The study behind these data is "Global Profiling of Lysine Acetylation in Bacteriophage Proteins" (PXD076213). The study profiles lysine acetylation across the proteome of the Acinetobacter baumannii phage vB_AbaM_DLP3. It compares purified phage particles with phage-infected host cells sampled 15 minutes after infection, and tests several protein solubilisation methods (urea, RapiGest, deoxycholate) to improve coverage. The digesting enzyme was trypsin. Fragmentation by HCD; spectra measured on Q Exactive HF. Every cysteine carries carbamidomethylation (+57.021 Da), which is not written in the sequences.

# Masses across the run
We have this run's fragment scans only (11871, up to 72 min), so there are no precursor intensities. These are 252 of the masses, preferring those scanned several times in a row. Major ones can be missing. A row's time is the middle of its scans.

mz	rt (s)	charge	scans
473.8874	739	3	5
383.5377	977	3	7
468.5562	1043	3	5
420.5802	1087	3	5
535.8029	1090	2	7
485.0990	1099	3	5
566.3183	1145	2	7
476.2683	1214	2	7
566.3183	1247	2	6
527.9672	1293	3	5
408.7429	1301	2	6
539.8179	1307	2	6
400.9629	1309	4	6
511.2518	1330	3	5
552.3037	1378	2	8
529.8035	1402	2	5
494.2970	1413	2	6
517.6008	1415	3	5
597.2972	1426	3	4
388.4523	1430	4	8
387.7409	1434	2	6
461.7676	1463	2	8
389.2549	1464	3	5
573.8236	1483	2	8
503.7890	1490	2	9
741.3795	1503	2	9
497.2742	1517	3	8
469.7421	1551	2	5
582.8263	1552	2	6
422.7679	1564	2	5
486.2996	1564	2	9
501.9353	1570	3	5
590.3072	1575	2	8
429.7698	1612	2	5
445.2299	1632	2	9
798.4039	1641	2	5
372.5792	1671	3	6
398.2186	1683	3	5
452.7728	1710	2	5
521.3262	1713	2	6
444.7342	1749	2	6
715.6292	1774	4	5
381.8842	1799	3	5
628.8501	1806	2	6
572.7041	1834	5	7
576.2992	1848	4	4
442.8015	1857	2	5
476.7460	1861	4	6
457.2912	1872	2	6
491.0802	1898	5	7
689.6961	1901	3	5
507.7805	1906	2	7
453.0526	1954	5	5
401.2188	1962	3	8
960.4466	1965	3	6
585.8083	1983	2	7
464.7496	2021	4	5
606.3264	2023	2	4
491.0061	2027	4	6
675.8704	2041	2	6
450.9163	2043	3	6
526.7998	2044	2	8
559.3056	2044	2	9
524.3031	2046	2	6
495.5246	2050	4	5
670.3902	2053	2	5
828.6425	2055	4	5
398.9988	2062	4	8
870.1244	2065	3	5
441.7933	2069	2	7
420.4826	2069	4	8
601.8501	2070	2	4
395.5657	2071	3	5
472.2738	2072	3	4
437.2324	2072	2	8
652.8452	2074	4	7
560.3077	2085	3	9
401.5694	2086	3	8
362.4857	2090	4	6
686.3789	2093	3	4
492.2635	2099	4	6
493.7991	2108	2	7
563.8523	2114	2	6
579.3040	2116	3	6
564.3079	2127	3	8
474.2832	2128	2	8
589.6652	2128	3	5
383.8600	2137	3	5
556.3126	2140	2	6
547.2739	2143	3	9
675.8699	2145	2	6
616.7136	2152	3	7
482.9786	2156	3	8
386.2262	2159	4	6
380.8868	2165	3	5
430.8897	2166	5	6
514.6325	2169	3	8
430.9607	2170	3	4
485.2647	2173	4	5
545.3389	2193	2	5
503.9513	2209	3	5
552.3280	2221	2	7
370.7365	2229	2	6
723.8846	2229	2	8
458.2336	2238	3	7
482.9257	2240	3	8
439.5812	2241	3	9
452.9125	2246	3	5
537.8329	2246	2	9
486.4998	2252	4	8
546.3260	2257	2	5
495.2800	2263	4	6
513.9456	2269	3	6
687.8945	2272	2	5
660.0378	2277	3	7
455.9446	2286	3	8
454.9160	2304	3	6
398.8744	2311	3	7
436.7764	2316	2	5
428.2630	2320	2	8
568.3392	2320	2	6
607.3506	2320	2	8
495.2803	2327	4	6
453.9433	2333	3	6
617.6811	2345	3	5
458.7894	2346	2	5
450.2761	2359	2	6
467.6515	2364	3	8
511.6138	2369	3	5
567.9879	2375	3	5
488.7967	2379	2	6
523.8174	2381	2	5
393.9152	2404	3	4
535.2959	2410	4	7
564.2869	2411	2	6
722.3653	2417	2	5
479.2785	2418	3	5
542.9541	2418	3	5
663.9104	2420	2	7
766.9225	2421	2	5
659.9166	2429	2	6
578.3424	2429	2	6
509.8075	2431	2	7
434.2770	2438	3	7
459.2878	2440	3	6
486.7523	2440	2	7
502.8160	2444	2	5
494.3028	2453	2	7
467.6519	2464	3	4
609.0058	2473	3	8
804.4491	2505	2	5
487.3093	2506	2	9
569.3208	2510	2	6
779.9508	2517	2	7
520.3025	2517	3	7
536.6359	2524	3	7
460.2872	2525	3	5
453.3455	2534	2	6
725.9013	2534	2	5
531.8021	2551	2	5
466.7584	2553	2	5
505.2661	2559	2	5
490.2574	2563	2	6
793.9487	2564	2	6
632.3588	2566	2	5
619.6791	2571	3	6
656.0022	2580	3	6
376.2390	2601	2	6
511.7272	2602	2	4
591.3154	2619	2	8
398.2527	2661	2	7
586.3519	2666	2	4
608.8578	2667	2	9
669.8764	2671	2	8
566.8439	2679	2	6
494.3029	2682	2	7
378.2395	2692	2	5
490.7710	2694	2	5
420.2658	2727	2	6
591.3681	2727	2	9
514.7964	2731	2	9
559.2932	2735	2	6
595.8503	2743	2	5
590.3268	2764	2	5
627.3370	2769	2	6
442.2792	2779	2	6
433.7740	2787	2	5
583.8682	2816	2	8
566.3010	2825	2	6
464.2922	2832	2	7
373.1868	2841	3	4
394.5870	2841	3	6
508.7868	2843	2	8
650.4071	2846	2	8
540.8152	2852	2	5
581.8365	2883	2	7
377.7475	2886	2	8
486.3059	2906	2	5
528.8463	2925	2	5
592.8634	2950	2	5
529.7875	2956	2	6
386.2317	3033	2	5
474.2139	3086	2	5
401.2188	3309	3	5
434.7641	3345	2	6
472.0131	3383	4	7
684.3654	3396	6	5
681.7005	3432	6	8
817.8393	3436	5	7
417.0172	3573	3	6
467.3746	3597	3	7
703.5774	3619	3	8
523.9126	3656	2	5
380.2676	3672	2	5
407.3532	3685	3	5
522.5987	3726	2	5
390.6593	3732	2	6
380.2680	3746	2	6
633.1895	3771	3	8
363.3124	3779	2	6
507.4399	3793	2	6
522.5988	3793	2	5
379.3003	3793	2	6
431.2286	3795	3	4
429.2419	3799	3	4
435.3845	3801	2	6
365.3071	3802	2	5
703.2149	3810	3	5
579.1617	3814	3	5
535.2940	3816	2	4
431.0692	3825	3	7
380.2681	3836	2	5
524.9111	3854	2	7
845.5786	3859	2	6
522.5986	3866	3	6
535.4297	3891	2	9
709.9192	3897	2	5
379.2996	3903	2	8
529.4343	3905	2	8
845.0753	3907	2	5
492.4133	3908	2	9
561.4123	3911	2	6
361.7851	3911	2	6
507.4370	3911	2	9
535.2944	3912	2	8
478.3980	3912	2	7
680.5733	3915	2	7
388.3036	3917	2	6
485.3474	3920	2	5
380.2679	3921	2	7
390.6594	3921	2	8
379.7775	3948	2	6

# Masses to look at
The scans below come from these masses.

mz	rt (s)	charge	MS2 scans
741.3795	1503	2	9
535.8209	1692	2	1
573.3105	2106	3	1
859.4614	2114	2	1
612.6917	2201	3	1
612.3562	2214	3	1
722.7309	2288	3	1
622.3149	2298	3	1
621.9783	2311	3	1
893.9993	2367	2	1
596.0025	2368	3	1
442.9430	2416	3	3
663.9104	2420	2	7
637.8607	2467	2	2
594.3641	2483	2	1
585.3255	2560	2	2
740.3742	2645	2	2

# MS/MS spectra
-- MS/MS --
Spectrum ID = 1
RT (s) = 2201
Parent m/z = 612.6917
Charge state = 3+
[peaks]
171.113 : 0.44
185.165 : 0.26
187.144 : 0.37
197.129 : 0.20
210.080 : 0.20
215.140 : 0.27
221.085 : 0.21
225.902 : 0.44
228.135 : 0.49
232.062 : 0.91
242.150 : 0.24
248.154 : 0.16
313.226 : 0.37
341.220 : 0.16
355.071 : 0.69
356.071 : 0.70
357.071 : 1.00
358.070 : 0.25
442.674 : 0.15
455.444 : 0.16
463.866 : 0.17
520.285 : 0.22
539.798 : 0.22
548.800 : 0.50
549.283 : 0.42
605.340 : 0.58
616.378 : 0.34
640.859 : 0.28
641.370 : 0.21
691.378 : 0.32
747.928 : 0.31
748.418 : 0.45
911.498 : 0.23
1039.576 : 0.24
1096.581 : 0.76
Possible identities:
- VAGILTAIGGASAHSAIVAR at M+1, 99%
Annotated peaks:
* 171.113 = b_2
* 228.135 = b_3
* 242.150 = internal AGI
* 313.226 = a_4
* 341.220 = b_4
* 520.285 = y_11(2+)
* 539.798 = y_12-18(2+)
* 548.800 = y_12(2+)
* 605.340 = y_13(2+)
* 616.378 = y_6
* 640.859 = y_14(2+)
* 691.378 = y_15(2+)
* 747.928 = y_16(2+)
* 911.498 = y_9
* 1039.576 = y_11
* 1096.581 = y_12

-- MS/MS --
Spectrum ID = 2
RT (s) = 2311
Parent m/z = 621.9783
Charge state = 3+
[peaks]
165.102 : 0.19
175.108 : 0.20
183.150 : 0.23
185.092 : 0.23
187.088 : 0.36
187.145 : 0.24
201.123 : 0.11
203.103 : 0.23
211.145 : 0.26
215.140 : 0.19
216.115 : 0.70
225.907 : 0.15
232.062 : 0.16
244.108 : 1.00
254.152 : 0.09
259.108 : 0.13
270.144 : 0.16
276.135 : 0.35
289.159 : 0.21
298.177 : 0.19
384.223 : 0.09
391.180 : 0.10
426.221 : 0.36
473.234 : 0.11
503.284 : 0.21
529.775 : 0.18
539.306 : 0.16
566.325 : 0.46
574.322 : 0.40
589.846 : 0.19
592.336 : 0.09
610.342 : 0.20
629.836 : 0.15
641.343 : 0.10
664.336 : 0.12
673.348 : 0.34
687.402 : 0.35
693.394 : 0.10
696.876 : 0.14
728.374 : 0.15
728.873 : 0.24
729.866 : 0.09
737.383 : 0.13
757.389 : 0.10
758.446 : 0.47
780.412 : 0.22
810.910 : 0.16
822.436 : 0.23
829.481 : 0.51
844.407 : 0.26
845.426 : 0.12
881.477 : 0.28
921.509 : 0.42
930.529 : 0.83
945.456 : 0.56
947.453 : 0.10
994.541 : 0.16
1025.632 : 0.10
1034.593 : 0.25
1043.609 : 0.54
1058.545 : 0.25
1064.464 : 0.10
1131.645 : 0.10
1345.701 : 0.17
Possible identities:
- GWFQSSLLTSM[+15.9949]AIHNR, 99%
Annotated peaks:
* 216.115 = a_2
* 244.108 = b_2
* 289.159 = y_2
* 391.180 = b_3
* 426.221 = y_3
* 473.234 = y_8(2+)
* 529.775 = y_9(2+)
* 539.306 = y_4
* 610.342 = y_5
* 629.836 = y_11(2+)
* 664.336 = y_12-18(2+)
* 673.348 = y_12(2+)
* 728.374 = y_13-18(2+)
* 728.873 = y_13-17(2+)
* 737.383 = y_13(2+)
* 757.389 = y_6
* 780.412 = y_7-64
* 810.910 = y_14(2+)
* 844.407 = y_7
* 945.456 = y_8
* 994.541 = y_9-64
* 1058.545 = y_9
* 1345.701 = y_12

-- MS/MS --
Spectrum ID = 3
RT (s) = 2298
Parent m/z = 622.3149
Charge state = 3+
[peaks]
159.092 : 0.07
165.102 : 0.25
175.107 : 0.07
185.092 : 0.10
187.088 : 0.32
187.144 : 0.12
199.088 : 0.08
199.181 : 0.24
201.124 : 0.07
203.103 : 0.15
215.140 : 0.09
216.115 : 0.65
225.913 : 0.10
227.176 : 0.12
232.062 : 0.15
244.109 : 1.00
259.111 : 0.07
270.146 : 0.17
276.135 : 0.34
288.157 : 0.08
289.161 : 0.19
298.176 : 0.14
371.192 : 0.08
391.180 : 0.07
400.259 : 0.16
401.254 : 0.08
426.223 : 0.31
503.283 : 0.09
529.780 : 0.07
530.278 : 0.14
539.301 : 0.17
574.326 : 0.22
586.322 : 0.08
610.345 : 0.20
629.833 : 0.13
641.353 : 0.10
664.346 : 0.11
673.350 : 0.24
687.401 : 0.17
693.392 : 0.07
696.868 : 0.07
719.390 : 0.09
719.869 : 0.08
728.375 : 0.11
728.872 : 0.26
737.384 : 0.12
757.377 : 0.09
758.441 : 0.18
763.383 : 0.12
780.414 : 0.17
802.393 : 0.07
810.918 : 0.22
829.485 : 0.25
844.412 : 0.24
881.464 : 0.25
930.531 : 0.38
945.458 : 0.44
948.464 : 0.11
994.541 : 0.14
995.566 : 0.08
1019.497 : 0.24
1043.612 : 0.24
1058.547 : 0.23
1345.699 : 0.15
Possible identities:
- GWFQSSLLTSM[+15.9949]AIHNR at M+1, 99%
Annotated peaks:
* 159.092 = imm W
* 187.144 = internal LT-28
* 199.181 = internal LL-28
* 201.124 = internal SL
* 215.140 = internal LT
* 216.115 = a_2
* 227.176 = internal LL
* 244.109 = b_2
* 270.146 = internal SSL-18
* 276.135 = internal FQ
* 288.157 = internal SSL
* 289.161 = y_2
* 391.180 = b_3
* 426.223 = y_3
* 529.780 = y_9(2+)
* 530.278 = y_9(2+) isotope
* 539.301 = y_4
* 586.322 = y_10(2+)
* 610.345 = y_5
* 629.833 = y_11(2+)
* 641.353 = y_12-64(2+)
* 664.346 = y_12-18(2+)
* 673.350 = y_12(2+)
* 728.375 = y_13-18(2+)
* 728.872 = y_13-17(2+)
* 737.384 = y_13(2+)
* 757.377 = y_6
* 780.414 = y_7-64
* 802.393 = y_14-17(2+)
* 810.918 = y_14(2+)
* 844.412 = y_7
* 881.464 = y_8-64
* 945.458 = y_8
* 994.541 = y_9-64
* 1058.547 = y_9
* 1345.699 = y_12

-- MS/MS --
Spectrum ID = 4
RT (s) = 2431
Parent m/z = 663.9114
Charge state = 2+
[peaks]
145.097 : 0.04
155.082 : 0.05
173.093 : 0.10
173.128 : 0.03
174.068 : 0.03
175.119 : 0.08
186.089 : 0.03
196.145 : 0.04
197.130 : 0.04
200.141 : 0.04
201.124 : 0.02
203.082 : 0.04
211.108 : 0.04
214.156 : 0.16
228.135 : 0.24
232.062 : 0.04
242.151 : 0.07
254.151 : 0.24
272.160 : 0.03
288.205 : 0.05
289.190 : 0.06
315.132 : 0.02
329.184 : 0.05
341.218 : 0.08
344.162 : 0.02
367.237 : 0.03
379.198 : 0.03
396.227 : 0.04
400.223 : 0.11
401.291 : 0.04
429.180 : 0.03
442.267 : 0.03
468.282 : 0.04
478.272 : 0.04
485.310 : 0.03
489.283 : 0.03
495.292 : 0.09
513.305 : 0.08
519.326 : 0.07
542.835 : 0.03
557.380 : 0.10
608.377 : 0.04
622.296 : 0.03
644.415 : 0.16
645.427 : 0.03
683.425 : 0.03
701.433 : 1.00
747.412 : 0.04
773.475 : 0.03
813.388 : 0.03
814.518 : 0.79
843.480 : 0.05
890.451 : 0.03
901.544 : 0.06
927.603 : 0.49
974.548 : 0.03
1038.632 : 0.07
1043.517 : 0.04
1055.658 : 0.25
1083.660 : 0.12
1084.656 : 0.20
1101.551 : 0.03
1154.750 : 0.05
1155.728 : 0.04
Possible identities:
- ATVQLLGSGVILR, 99%
Annotated peaks:
* 145.097 = a_2
* 155.082 = b_2-18
* 173.093 = b_2
* 173.128 = internal TV-28
* 175.119 = y_1
* 200.141 = internal VQ-28
* 201.124 = internal TV
* 214.156 = internal QL-28
* 228.135 = internal VQ
* 242.151 = internal QL
* 254.151 = b_3-18
* 272.160 = b_3
* 288.205 = y_2
* 329.184 = internal TVQ
* 341.218 = internal VQL
* 400.223 = b_4
* 401.291 = y_3
* 442.267 = internal TVQL
* 485.310 = a_5
* 495.292 = b_5-18
* 513.305 = b_5
* 519.326 = y_10-18(2+)
* 557.380 = y_5
* 608.377 = b_6-18
* 644.415 = y_6
* 683.425 = y_7-18
* 701.433 = y_7
* 814.518 = y_8
* 927.603 = y_9
* 1038.632 = y_10-17
* 1055.658 = y_10

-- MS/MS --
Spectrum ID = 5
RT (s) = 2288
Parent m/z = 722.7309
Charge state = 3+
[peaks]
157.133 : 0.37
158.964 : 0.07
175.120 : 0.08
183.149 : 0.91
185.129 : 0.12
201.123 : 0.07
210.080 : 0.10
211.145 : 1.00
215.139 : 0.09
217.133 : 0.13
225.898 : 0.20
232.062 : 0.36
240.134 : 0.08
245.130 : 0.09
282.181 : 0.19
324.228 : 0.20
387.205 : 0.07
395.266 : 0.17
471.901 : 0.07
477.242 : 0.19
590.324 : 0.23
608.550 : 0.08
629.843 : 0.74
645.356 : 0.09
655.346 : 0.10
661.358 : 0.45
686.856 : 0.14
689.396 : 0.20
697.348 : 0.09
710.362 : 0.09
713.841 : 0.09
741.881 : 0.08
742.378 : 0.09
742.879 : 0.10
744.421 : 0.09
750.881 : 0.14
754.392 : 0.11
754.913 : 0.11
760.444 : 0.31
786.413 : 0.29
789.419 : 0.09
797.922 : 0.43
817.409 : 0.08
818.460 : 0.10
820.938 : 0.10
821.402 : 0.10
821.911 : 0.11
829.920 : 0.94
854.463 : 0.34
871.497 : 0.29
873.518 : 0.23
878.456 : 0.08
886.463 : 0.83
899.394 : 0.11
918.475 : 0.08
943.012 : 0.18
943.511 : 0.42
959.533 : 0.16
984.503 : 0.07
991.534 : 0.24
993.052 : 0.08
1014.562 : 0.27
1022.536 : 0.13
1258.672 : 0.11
Possible identities:
- ALPLISAQNM[+15.9949]THLAVLSSAGR, 98%
Annotated peaks:
* 157.133 = a_2
* 175.120 = y_1
* 183.149 = internal LP-28
* 185.129 = b_2
* 201.123 = internal IS
* 211.145 = internal LP
* 282.181 = b_3
* 324.228 = internal LPL
* 395.266 = b_4
* 477.242 = y_5
* 590.324 = y_6
* 629.843 = y_12(2+)
* 661.358 = y_19(3+)
* 686.856 = y_13(2+)
* 689.396 = y_7
* 741.881 = y_14-18(2+)
* 742.378 = y_14-17(2+)
* 742.879 = y_14-17(2+) isotope
* 750.881 = y_14(2+)
* 760.444 = y_8
* 786.413 = y_15(2+)
* 797.922 = y_16-64(2+)
* 821.402 = y_16-17(2+)
* 821.911 = y_16-17(2+) isotope
* 829.920 = y_16(2+)
* 854.463 = y_17-64(2+)
* 873.518 = y_9
* 886.463 = y_17(2+)
* 943.012 = y_18(2+)
* 959.533 = y_19-64(2+)
* 991.534 = y_19(2+)
* 1258.672 = y_12

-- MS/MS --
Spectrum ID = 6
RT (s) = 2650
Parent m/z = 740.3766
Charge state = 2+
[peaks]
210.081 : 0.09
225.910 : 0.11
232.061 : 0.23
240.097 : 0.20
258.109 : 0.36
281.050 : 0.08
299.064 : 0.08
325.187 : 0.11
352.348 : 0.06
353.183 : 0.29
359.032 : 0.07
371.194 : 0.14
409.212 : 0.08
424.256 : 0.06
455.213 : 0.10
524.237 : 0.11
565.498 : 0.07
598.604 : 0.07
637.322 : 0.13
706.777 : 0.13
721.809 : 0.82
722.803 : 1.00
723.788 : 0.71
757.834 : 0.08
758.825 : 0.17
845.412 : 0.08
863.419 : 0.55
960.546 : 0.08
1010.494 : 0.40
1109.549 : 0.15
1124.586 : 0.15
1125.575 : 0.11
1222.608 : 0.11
Possible identities:
- EQIVFPEIDFDK, 99%
Annotated peaks:
* 240.097 = b_2-18
* 258.109 = b_2
* 353.183 = b_3-18
* 371.194 = b_3
* 409.212 = y_3
* 455.213 = internal PEID
* 524.237 = y_4
* 637.322 = y_5
* 845.412 = y_7-18
* 863.419 = y_7
* 1010.494 = y_8
* 1109.549 = y_9

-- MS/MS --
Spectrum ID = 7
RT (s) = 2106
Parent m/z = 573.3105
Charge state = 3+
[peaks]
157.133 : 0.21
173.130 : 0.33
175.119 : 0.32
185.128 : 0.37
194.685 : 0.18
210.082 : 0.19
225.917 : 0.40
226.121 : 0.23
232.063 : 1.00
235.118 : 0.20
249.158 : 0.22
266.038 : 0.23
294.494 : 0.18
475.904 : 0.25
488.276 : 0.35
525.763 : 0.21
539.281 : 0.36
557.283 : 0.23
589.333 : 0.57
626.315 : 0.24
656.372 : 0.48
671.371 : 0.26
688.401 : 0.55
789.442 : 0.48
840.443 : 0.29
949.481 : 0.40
Possible identities:
- IAEGSVIVCTVTGNGLK, 90%
Annotated peaks:
* 157.133 = a_2
* 185.128 = b_2
* 488.276 = y_5
* 539.281 = b_6-18
* 557.283 = b_6
* 589.333 = y_6
* 671.371 = y_7-17
* 688.401 = y_7
* 789.442 = y_8
* 949.481 = y_9

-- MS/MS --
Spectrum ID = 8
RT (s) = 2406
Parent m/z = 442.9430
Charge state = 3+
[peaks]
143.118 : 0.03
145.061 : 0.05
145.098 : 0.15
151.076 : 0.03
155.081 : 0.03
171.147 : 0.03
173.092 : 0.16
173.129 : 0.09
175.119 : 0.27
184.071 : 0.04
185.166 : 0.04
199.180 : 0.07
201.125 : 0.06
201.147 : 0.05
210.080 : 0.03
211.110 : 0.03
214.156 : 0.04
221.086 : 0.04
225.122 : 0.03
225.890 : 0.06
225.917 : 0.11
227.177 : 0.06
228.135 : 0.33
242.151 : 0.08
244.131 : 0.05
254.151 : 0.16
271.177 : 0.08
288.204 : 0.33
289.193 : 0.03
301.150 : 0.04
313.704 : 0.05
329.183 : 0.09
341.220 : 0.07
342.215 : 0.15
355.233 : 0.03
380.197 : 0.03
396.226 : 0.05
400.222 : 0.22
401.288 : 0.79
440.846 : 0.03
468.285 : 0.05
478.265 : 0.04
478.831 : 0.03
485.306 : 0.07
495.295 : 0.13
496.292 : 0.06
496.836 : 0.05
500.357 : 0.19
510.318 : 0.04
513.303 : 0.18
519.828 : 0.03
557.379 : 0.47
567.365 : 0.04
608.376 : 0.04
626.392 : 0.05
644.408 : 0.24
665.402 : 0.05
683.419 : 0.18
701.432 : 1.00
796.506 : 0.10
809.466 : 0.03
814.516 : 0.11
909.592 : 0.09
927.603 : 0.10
The same neutral mass as scan 4, at another charge and at about the same time. Shared peaks include that scan's y_1, y_2, y_3, y_5, y_6, y_7, y_8 and y_9.
Possible identities:
- ATVQLLGSGVILR, 99%
Annotated peaks:
* 145.061 = internal GS
* 145.098 = a_2
* 155.081 = b_2-18
* 173.092 = b_2
* 173.129 = internal TV-28
* 175.119 = y_1
* 199.180 = internal LL-28
* 201.125 = internal TV
* 201.147 = y_3(2+)
* 214.156 = internal QL-28
* 227.177 = internal LL
* 228.135 = internal VQ
* 242.151 = internal QL
* 244.131 = internal SGV
* 254.151 = b_3-18
* 271.177 = y_2-17
* 288.204 = y_2
* 301.150 = internal GSGV
* 313.704 = y_6-18(2+)
* 329.183 = internal TVQ
* 341.220 = internal VQL
* 342.215 = y_7-18(2+)
* 355.233 = internal QLL
* 400.222 = b_4
* 401.288 = y_3
* 485.306 = a_5
* 495.295 = b_5-18
* 500.357 = y_4
* 513.303 = b_5
* 519.828 = y_10-17(2+)
* 557.379 = y_5
* 608.376 = b_6-18
* 626.392 = b_6
* 644.408 = y_6
* 665.402 = b_7-18
* 683.419 = b_7
* 701.432 = y_7
* 796.506 = y_8-18
* 814.516 = y_8
* 909.592 = y_9-18
* 927.603 = y_9

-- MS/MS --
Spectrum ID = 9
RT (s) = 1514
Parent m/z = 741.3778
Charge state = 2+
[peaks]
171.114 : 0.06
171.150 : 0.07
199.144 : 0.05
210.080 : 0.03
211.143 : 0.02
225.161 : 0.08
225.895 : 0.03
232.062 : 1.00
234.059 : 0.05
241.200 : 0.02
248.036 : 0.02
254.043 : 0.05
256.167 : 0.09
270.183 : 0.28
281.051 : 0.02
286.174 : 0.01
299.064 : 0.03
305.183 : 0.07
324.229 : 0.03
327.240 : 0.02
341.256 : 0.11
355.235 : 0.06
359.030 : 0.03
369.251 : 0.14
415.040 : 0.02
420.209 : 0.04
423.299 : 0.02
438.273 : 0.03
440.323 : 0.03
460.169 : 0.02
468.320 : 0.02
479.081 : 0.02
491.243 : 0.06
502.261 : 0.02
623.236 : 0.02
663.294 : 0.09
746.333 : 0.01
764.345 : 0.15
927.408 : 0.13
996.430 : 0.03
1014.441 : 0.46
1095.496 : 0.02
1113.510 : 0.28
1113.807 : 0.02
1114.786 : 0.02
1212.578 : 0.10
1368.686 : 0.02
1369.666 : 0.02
Possible identities:
- IGVVVSYTGDADTGK, 99%
Annotated peaks:
* 171.114 = b_2
* 171.150 = internal VV-28
* 199.144 = internal VV
* 256.167 = internal GVV
* 270.183 = b_3
* 305.183 = y_3
* 341.256 = a_4
* 355.235 = internal GVVV
* 369.251 = b_4
* 420.209 = y_4
* 440.323 = a_5
* 468.320 = b_5
* 491.243 = y_5
* 663.294 = y_7
* 746.333 = y_8-18
* 764.345 = y_8
* 927.408 = y_9
* 996.430 = y_10-18
* 1014.441 = y_10
* 1095.496 = y_11-18
* 1113.510 = y_11
* 1212.578 = y_12

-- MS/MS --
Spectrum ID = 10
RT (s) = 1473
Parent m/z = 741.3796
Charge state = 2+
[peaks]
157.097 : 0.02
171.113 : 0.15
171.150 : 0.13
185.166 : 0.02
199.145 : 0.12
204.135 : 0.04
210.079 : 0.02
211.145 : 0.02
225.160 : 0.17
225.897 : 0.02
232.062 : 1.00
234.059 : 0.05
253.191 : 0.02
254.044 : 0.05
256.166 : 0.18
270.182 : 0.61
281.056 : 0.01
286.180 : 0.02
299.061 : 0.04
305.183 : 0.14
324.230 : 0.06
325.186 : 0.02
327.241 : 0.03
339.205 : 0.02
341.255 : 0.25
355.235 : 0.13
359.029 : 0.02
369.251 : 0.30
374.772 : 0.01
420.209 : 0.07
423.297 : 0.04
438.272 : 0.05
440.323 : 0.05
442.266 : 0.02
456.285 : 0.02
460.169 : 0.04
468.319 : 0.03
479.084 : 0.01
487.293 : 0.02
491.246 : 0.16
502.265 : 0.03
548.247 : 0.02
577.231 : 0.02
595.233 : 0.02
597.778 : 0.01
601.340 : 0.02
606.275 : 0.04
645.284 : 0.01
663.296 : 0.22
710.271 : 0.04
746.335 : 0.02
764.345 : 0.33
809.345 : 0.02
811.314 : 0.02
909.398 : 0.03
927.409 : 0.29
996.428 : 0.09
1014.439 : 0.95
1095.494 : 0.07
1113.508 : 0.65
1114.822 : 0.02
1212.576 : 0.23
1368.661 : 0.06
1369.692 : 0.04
The same precursor as scan 9. Shared peaks include scan 9's y_4, y_5, y_7, y_8, y_9, y_10, y_11 and y_12.
Possible identities:
- IGVVVSYTGDADTGK, 99%
Annotated peaks:
* 157.097 = internal GV
* 171.113 = b_2
* 171.150 = internal VV-28
* 199.145 = internal VV
* 204.135 = y_2
* 256.166 = internal GVV
* 270.182 = b_3
* 305.183 = y_3
* 341.255 = a_4
* 355.235 = internal GVVV
* 369.251 = b_4
* 420.209 = y_4
* 440.323 = a_5
* 468.319 = b_5
* 491.246 = y_5
* 606.275 = y_6
* 645.284 = y_7-18
* 663.296 = y_7
* 746.335 = y_8-18
* 764.345 = y_8
* 909.398 = y_9-18
* 927.409 = y_9
* 996.428 = y_10-18
* 1014.439 = y_10
* 1095.494 = y_11-18
* 1113.508 = y_11
* 1212.576 = y_12
* 1368.661 = y_14

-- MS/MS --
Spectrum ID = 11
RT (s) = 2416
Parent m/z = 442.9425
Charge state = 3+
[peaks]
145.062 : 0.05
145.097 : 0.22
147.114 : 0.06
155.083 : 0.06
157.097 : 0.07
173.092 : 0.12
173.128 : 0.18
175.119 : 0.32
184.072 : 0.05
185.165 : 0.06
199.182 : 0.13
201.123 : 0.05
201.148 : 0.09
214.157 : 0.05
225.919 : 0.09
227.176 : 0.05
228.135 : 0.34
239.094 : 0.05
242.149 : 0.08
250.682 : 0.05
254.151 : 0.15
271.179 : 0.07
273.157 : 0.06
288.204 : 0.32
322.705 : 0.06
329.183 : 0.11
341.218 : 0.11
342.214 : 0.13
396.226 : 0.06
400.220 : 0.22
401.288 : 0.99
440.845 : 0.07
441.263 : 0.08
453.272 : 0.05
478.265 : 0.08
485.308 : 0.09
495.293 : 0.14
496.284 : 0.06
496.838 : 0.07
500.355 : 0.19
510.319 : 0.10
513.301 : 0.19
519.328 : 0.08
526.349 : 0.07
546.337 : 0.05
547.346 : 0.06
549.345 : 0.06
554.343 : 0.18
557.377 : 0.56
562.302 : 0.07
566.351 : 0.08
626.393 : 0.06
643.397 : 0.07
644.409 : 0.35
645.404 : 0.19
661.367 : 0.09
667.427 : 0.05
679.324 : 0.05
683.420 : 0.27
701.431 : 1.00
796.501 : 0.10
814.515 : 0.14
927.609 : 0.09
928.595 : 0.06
Same precursor as scan 8 and at about the same time. The peaks in common include that scan's y_3, y_3(2+), y_4, y_5, y_6, y_7, y_8 and y_9.
Possible identities:
- ATVQLLGSGVILR, 99%
Annotated peaks:
* 145.062 = internal GS
* 145.097 = a_2
* 155.083 = b_2-18
* 157.097 = internal GV
* 173.092 = b_2
* 173.128 = internal TV-28
* 175.119 = y_1
* 199.182 = internal LL-28
* 201.123 = internal TV
* 201.148 = y_3(2+)
* 214.157 = internal QL-28
* 227.176 = internal LL
* 228.135 = internal VQ
* 242.149 = internal QL
* 250.682 = y_4(2+)
* 254.151 = b_3-18
* 271.179 = y_2-17
* 288.204 = y_2
* 322.705 = y_6(2+)
* 329.183 = internal TVQ
* 341.218 = internal VQL
* 342.214 = y_7-18(2+)
* 400.220 = b_4
* 401.288 = y_3
* 485.308 = a_5
* 495.293 = b_5-18
* 500.355 = y_4
* 513.301 = b_5
* 519.328 = y_10-18(2+)
* 557.377 = y_5
* 626.393 = b_6
* 644.409 = y_6
* 701.431 = y_7
* 796.501 = y_8-18
* 814.515 = y_8
* 927.609 = y_9

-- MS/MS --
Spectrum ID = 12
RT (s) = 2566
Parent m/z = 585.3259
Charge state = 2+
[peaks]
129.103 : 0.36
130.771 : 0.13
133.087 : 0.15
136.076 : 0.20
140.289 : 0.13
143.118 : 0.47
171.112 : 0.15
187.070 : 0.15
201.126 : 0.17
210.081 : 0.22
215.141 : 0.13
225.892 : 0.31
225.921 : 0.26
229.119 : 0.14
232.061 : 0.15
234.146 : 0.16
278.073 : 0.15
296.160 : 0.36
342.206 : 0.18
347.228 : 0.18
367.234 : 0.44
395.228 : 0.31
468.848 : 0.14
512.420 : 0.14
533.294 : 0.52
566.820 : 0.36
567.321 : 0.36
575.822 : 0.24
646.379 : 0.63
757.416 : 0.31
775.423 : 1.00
Possible identities:
- [-17.0265]-QIAVELGELSK, 99%
Annotated peaks:
* 129.103 = y_1-18
* 143.118 = internal AV-28
* 171.112 = internal AV
* 187.070 = internal GE
* 201.126 = internal LS
* 229.119 = internal VE
* 234.146 = y_2
* 296.160 = b_3
* 347.228 = y_3
* 367.234 = a_4
* 395.228 = b_4
* 533.294 = y_5
* 646.379 = y_6
* 757.416 = y_7-18
* 775.423 = y_7

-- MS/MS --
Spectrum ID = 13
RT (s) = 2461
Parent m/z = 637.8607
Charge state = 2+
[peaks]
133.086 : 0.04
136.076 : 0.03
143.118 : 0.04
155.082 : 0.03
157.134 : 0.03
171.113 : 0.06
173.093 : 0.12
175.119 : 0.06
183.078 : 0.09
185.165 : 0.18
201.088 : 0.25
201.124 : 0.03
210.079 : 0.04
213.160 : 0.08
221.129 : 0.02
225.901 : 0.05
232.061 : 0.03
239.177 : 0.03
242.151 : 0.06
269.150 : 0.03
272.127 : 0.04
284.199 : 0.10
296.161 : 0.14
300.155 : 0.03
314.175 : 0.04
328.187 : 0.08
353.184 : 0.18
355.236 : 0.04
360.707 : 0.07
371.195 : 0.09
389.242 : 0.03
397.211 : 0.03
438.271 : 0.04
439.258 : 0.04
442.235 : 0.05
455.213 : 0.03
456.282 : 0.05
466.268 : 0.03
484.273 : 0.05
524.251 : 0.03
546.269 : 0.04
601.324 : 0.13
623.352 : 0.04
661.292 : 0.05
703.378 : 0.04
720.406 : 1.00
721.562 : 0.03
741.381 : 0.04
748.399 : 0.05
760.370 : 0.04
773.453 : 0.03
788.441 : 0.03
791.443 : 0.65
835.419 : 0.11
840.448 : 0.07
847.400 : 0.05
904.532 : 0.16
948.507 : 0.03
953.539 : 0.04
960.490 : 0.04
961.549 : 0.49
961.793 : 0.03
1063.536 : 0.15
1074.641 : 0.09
Possible identities:
- EALGLAPSTLFR, 99%
Annotated peaks:
* 143.118 = internal LG-28
* 171.113 = internal LG
* 173.093 = a_2
* 175.119 = y_1
* 183.078 = b_2-18
* 201.088 = b_2
* 242.151 = internal ALG
* 284.199 = internal LGL
* 296.161 = b_3-18
* 314.175 = b_3
* 353.184 = b_4-18
* 355.236 = internal ALGL
* 360.707 = y_6(2+)
* 371.195 = b_4
* 456.282 = a_5
* 466.268 = b_5-18
* 484.273 = b_5
* 623.352 = y_5
* 703.378 = y_6-17
* 720.406 = y_6
* 791.443 = y_7
* 840.448 = b_9
* 904.532 = y_8
* 953.539 = b_10
* 961.549 = y_9
* 1074.641 = y_10

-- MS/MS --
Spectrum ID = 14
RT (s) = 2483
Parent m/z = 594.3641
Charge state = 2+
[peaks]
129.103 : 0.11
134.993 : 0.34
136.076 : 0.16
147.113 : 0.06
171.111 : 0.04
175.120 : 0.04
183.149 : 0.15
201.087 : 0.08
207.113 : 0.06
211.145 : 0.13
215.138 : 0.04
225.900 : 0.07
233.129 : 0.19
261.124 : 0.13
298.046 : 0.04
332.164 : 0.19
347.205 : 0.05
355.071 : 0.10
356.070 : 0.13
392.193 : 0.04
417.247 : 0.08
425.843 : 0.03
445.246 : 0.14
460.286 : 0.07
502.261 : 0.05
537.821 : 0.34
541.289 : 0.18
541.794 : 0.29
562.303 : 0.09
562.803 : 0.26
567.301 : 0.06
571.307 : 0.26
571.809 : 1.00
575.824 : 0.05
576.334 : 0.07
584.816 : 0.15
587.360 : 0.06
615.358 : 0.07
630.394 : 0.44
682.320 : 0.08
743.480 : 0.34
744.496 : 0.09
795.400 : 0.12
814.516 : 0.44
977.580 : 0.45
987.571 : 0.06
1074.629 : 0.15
Possible identities:
- IPYALGLIATR, 99%
Annotated peaks:
* 136.076 = imm Y
* 175.120 = y_1
* 183.149 = a_2
* 211.145 = b_2
* 332.164 = internal PYA
* 347.205 = y_3
* 445.246 = b_4
* 460.286 = y_4
* 537.821 = y_10(2+)
* 587.360 = a_6
* 615.358 = b_6
* 630.394 = y_6
* 743.480 = y_7
* 814.516 = y_8
* 977.580 = y_9
* 1074.629 = y_10

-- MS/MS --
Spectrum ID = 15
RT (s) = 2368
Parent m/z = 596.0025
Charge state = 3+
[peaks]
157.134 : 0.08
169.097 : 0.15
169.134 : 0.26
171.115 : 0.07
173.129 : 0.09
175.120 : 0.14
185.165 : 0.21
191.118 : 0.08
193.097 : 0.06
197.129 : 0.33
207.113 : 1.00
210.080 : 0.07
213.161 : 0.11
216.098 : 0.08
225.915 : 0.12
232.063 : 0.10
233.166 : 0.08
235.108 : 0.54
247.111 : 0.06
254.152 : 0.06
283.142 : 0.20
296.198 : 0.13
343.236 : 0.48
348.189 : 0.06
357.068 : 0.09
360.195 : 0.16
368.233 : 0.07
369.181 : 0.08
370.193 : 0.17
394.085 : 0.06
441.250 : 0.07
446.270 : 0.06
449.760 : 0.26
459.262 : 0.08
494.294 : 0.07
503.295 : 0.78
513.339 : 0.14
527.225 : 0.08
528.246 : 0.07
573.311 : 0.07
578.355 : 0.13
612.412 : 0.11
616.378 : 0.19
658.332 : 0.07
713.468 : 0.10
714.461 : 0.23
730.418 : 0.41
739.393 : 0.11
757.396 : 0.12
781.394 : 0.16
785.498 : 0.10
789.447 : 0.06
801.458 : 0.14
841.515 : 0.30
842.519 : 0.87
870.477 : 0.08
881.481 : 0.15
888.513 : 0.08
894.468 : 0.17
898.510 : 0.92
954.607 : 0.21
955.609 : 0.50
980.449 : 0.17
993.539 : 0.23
Possible identities:
- IVM[+15.9949]VNTTLPANIGSALR, 99%
Annotated peaks:
* 175.120 = y_1
* 185.165 = a_2
* 213.161 = b_2
* 216.098 = internal GSA
* 283.142 = internal PAN
* 296.198 = b_3-64
* 360.195 = b_3
* 441.250 = b_4-18
* 446.270 = y_4
* 449.760 = y_9(2+)
* 459.262 = b_4
* 503.295 = y_5
* 573.311 = b_5
* 616.378 = y_6
* 730.418 = y_7
* 757.396 = b_7-18
* 801.458 = y_8
* 870.477 = b_8-18
* 881.481 = y_9-17
* 898.510 = y_9
Apparently also in the isolation window: SFLGATVGLPVK [z=2] - b_2 235.108, y_3 343.236, y_5 513.339, y_6 612.412, y_9 841.515

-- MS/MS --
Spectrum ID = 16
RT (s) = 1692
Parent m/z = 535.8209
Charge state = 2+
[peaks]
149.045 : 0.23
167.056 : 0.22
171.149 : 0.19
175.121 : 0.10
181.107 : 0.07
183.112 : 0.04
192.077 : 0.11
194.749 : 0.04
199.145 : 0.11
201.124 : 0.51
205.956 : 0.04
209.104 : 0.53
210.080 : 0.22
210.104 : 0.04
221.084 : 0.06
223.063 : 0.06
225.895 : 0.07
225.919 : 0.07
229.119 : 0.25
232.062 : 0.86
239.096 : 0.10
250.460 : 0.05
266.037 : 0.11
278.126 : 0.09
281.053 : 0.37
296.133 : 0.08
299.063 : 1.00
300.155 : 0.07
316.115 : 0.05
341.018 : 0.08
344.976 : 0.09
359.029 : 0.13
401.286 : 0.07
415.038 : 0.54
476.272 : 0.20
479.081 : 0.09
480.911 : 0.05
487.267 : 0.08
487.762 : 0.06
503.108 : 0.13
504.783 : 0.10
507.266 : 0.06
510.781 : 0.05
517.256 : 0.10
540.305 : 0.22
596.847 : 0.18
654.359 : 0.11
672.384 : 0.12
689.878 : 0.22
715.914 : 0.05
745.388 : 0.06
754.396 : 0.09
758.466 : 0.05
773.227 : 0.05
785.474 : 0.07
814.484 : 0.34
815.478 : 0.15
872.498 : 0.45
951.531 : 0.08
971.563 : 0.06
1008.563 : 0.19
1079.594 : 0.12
Possible identities:
- VVSINVNGLR, 80%
- anything else, 20%
Annotated peaks:
* 171.149 = a_2
* 175.121 = y_1
* 199.145 = b_2
* 672.384 = y_6
* 785.474 = y_7
* 872.498 = y_8
* 971.563 = y_9
Apparently also in the isolation window: VEADIAGHGQEVLIR [z=3] - b_2 229.119, b_3 300.155, y_3 401.286, y_7 814.484, y_9 1008.563

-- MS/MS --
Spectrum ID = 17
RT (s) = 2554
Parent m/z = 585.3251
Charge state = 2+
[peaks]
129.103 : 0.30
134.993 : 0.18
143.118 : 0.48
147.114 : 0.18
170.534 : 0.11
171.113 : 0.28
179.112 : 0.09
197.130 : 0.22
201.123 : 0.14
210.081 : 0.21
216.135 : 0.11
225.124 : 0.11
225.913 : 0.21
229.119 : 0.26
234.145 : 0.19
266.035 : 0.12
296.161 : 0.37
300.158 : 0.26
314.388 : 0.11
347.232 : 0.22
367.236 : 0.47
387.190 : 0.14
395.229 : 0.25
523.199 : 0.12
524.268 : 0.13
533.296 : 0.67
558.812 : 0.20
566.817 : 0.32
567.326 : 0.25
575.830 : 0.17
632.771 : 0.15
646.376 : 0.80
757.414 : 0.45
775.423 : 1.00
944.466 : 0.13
The same precursor as scan 12 and at about the same time. The peaks in common include that scan's b_3, b_4, y_2, y_3, y_5, y_6 and y_7.
Possible identities:
- [-17.0265]-QIAVELGELSK, 99%
Annotated peaks:
* 129.103 = y_1-18
* 143.118 = internal AV-28
* 147.114 = y_1
* 171.113 = internal AV
* 197.130 = a_2
* 201.123 = internal LS
* 216.135 = y_2-18
* 225.124 = b_2
* 229.119 = internal VE
* 234.145 = y_2
* 296.161 = b_3
* 300.158 = internal AVE
* 347.232 = y_3
* 367.236 = a_4
* 387.190 = internal GELS
* 395.229 = b_4
* 524.268 = b_5
* 533.296 = y_5
* 646.376 = y_6
* 757.414 = y_7-18
* 775.423 = y_7

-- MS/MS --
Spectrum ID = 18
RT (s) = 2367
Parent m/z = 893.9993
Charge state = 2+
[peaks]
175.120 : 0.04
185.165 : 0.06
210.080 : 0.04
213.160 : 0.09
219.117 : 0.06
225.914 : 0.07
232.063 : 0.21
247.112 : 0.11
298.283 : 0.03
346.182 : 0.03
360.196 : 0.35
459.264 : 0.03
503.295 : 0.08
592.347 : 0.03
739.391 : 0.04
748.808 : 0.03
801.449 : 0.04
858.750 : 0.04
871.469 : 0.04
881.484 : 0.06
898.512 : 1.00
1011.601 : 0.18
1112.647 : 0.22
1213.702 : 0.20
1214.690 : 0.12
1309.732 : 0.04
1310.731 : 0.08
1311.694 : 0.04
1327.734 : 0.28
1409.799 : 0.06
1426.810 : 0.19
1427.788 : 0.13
Possible identities:
- IVM[+15.9949]VNTTLPANIGSALR at M+1, 98%
Annotated peaks:
* 175.120 = y_1
* 185.165 = a_2
* 213.160 = b_2
* 219.117 = internal VM[+15.9949]-28
* 247.112 = internal VM[+15.9949]
* 346.182 = internal VM[+15.9949]V
* 360.196 = b_3
* 459.264 = b_4
* 503.295 = y_5
* 871.469 = b_8-17
* 881.484 = y_9-17
* 898.512 = y_9
* 1011.601 = y_10
* 1112.647 = y_11
* 1213.702 = y_12
* 1309.732 = y_13-18
* 1310.731 = y_13-18 isotope
* 1327.734 = y_13
* 1426.810 = y_14

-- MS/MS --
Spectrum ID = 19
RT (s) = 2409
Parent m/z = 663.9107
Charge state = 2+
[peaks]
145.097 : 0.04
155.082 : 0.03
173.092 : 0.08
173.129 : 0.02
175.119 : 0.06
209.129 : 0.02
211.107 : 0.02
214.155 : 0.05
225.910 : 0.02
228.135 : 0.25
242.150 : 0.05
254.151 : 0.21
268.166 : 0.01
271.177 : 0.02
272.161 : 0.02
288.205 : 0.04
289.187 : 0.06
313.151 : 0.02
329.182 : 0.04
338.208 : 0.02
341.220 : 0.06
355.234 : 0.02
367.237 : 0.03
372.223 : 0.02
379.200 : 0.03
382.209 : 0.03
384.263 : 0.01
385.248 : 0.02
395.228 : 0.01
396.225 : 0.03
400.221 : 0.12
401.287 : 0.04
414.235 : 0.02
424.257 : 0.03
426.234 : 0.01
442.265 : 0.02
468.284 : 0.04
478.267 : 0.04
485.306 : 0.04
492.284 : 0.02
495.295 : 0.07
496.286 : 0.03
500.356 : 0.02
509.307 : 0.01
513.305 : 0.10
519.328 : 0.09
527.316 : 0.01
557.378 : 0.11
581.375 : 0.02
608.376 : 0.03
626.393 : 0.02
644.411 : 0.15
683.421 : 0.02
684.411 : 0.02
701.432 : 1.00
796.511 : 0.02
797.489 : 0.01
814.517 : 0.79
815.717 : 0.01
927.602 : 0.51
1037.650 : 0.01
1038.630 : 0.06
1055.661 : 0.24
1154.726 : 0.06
Same neutral mass as scan 8, at another charge and at about the same time. Shared peaks include scan 8's y_2, y_3, y_4, y_5, y_6, y_7, y_8 and y_9.
Possible identities:
- ATVQLLGSGVILR, 99%
Annotated peaks:
* 145.097 = a_2
* 155.082 = b_2-18
* 173.092 = b_2
* 175.119 = y_1
* 214.155 = internal QL-28
* 228.135 = internal VQ
* 242.150 = internal QL
* 254.151 = b_3-18
* 271.177 = y_2-17
* 272.161 = b_3
* 288.205 = y_2
* 329.182 = internal TVQ
* 341.220 = internal VQL
* 355.234 = internal QLL
* 372.223 = a_4
* 382.209 = b_4-18
* 384.263 = y_3-17
* 400.221 = b_4
* 401.287 = y_3
* 442.265 = internal TVQL
* 485.306 = a_5
* 495.295 = b_5-18
* 500.356 = y_4
* 513.305 = b_5
* 519.328 = y_10-18(2+)
* 557.378 = y_5
* 608.376 = b_6-18
* 626.393 = b_6
* 644.411 = y_6
* 684.411 = y_7-17
* 701.432 = y_7
* 796.511 = y_8-18
* 797.489 = y_8-17
* 814.517 = y_8
* 927.602 = y_9
* 1037.650 = y_10-18
* 1038.630 = y_10-17
* 1055.661 = y_10
* 1154.726 = y_11

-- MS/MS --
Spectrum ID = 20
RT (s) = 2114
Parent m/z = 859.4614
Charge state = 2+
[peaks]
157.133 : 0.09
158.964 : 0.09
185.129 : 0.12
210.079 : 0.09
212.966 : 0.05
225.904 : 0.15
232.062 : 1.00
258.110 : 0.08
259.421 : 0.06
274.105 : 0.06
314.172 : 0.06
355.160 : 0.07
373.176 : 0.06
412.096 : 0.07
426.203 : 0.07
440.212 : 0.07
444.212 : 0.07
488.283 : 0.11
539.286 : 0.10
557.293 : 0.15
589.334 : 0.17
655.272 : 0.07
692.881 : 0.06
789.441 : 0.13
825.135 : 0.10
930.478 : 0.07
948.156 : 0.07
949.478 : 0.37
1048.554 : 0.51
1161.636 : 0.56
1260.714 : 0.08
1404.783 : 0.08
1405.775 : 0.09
The same neutral mass as scan 7, at another charge and at about the same time. The peaks in common include scan 7's b_2, b_6, y_5, y_6, y_8 and y_9.
Possible identities:
- IAEGSVIVCTVTGNGLK, 99%
Annotated peaks:
* 157.133 = a_2
* 185.129 = b_2
* 258.110 = internal AEG
* 274.105 = internal EGS
* 314.172 = b_3
* 440.212 = b_5-18
* 488.283 = y_5
* 539.286 = b_6-18
* 557.293 = b_6
* 589.334 = y_6
* 789.441 = y_8
* 949.478 = y_9
* 1048.554 = y_10
* 1161.636 = y_11
* 1260.714 = y_12

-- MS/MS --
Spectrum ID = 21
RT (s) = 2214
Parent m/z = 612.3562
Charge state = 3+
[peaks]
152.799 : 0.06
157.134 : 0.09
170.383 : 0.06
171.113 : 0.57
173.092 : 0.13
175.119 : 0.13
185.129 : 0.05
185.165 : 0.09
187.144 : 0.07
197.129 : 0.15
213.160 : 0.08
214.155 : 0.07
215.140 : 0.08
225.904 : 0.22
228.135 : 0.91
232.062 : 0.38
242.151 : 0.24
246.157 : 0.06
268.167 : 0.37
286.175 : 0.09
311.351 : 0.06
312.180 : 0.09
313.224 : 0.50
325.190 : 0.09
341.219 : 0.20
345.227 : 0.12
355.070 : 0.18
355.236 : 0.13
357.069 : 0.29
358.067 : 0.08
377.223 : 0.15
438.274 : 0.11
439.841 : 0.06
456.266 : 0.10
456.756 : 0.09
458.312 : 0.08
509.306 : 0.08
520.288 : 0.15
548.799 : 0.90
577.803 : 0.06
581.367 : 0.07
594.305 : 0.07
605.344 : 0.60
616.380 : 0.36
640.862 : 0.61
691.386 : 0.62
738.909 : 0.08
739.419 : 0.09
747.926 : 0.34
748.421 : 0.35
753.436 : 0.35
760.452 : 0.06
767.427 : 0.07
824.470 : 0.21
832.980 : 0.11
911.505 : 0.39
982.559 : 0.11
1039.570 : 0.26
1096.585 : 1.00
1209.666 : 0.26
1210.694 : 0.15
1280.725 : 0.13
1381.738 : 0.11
Possible identities:
- VAGILTAIGGASAHSAIVAR, 99%
Annotated peaks:
* 157.134 = internal AI-28
* 171.113 = b_2
* 173.092 = internal TA
* 175.119 = y_1
* 185.129 = internal AI
* 185.165 = internal IV-28
* 187.144 = internal LT-28
* 197.129 = internal LT-18
* 213.160 = internal IV
* 215.140 = internal LT
* 228.135 = b_3
* 242.151 = internal AGI
* 246.157 = y_2
* 268.167 = internal LTA-18
* 286.175 = internal LTA
* 313.224 = a_4
* 341.219 = b_4
* 345.227 = y_3
* 355.236 = internal AGIL
* 377.223 = y_7(2+)
* 458.312 = y_4
* 520.288 = y_11(2+)
* 548.799 = y_12(2+)
* 605.344 = y_13(2+)
* 616.380 = y_6
* 640.862 = y_14(2+)
* 691.386 = y_15(2+)
* 738.909 = y_16-18(2+)
* 739.419 = y_16-17(2+)
* 747.926 = y_16(2+)
* 753.436 = y_7
* 824.470 = y_8
* 832.980 = y_18(2+)
* 911.505 = y_9
* 982.559 = y_10
* 1039.570 = y_11
* 1096.585 = y_12
* 1209.666 = y_13
* 1280.725 = y_14
* 1381.738 = y_15

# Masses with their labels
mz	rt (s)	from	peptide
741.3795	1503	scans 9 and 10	IGVVVSYTGDADTGK
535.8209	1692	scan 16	VVSINVNGLR (uncertain)
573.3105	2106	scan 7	IAEGSVIVCTVTGNGLK
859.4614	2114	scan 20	IAEGSVIVCTVTGNGLK
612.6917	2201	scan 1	VAGILTAIGGASAHSAIVAR at M+1
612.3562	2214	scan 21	VAGILTAIGGASAHSAIVAR
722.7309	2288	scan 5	ALPLISAQNM[+15.9949]THLAVLSSAGR
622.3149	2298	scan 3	GWFQSSLLTSM[+15.9949]AIHNR at M+1
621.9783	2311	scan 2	GWFQSSLLTSM[+15.9949]AIHNR
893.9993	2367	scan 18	IVM[+15.9949]VNTTLPANIGSALR at M+1
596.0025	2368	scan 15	IVM[+15.9949]VNTTLPANIGSALR
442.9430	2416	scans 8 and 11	ATVQLLGSGVILR
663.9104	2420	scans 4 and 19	ATVQLLGSGVILR
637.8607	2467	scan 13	EALGLAPSTLFR
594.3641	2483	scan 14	IPYALGLIATR
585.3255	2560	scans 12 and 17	[-17.0265]-QIAVELGELSK
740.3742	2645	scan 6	EQIVFPEIDFDK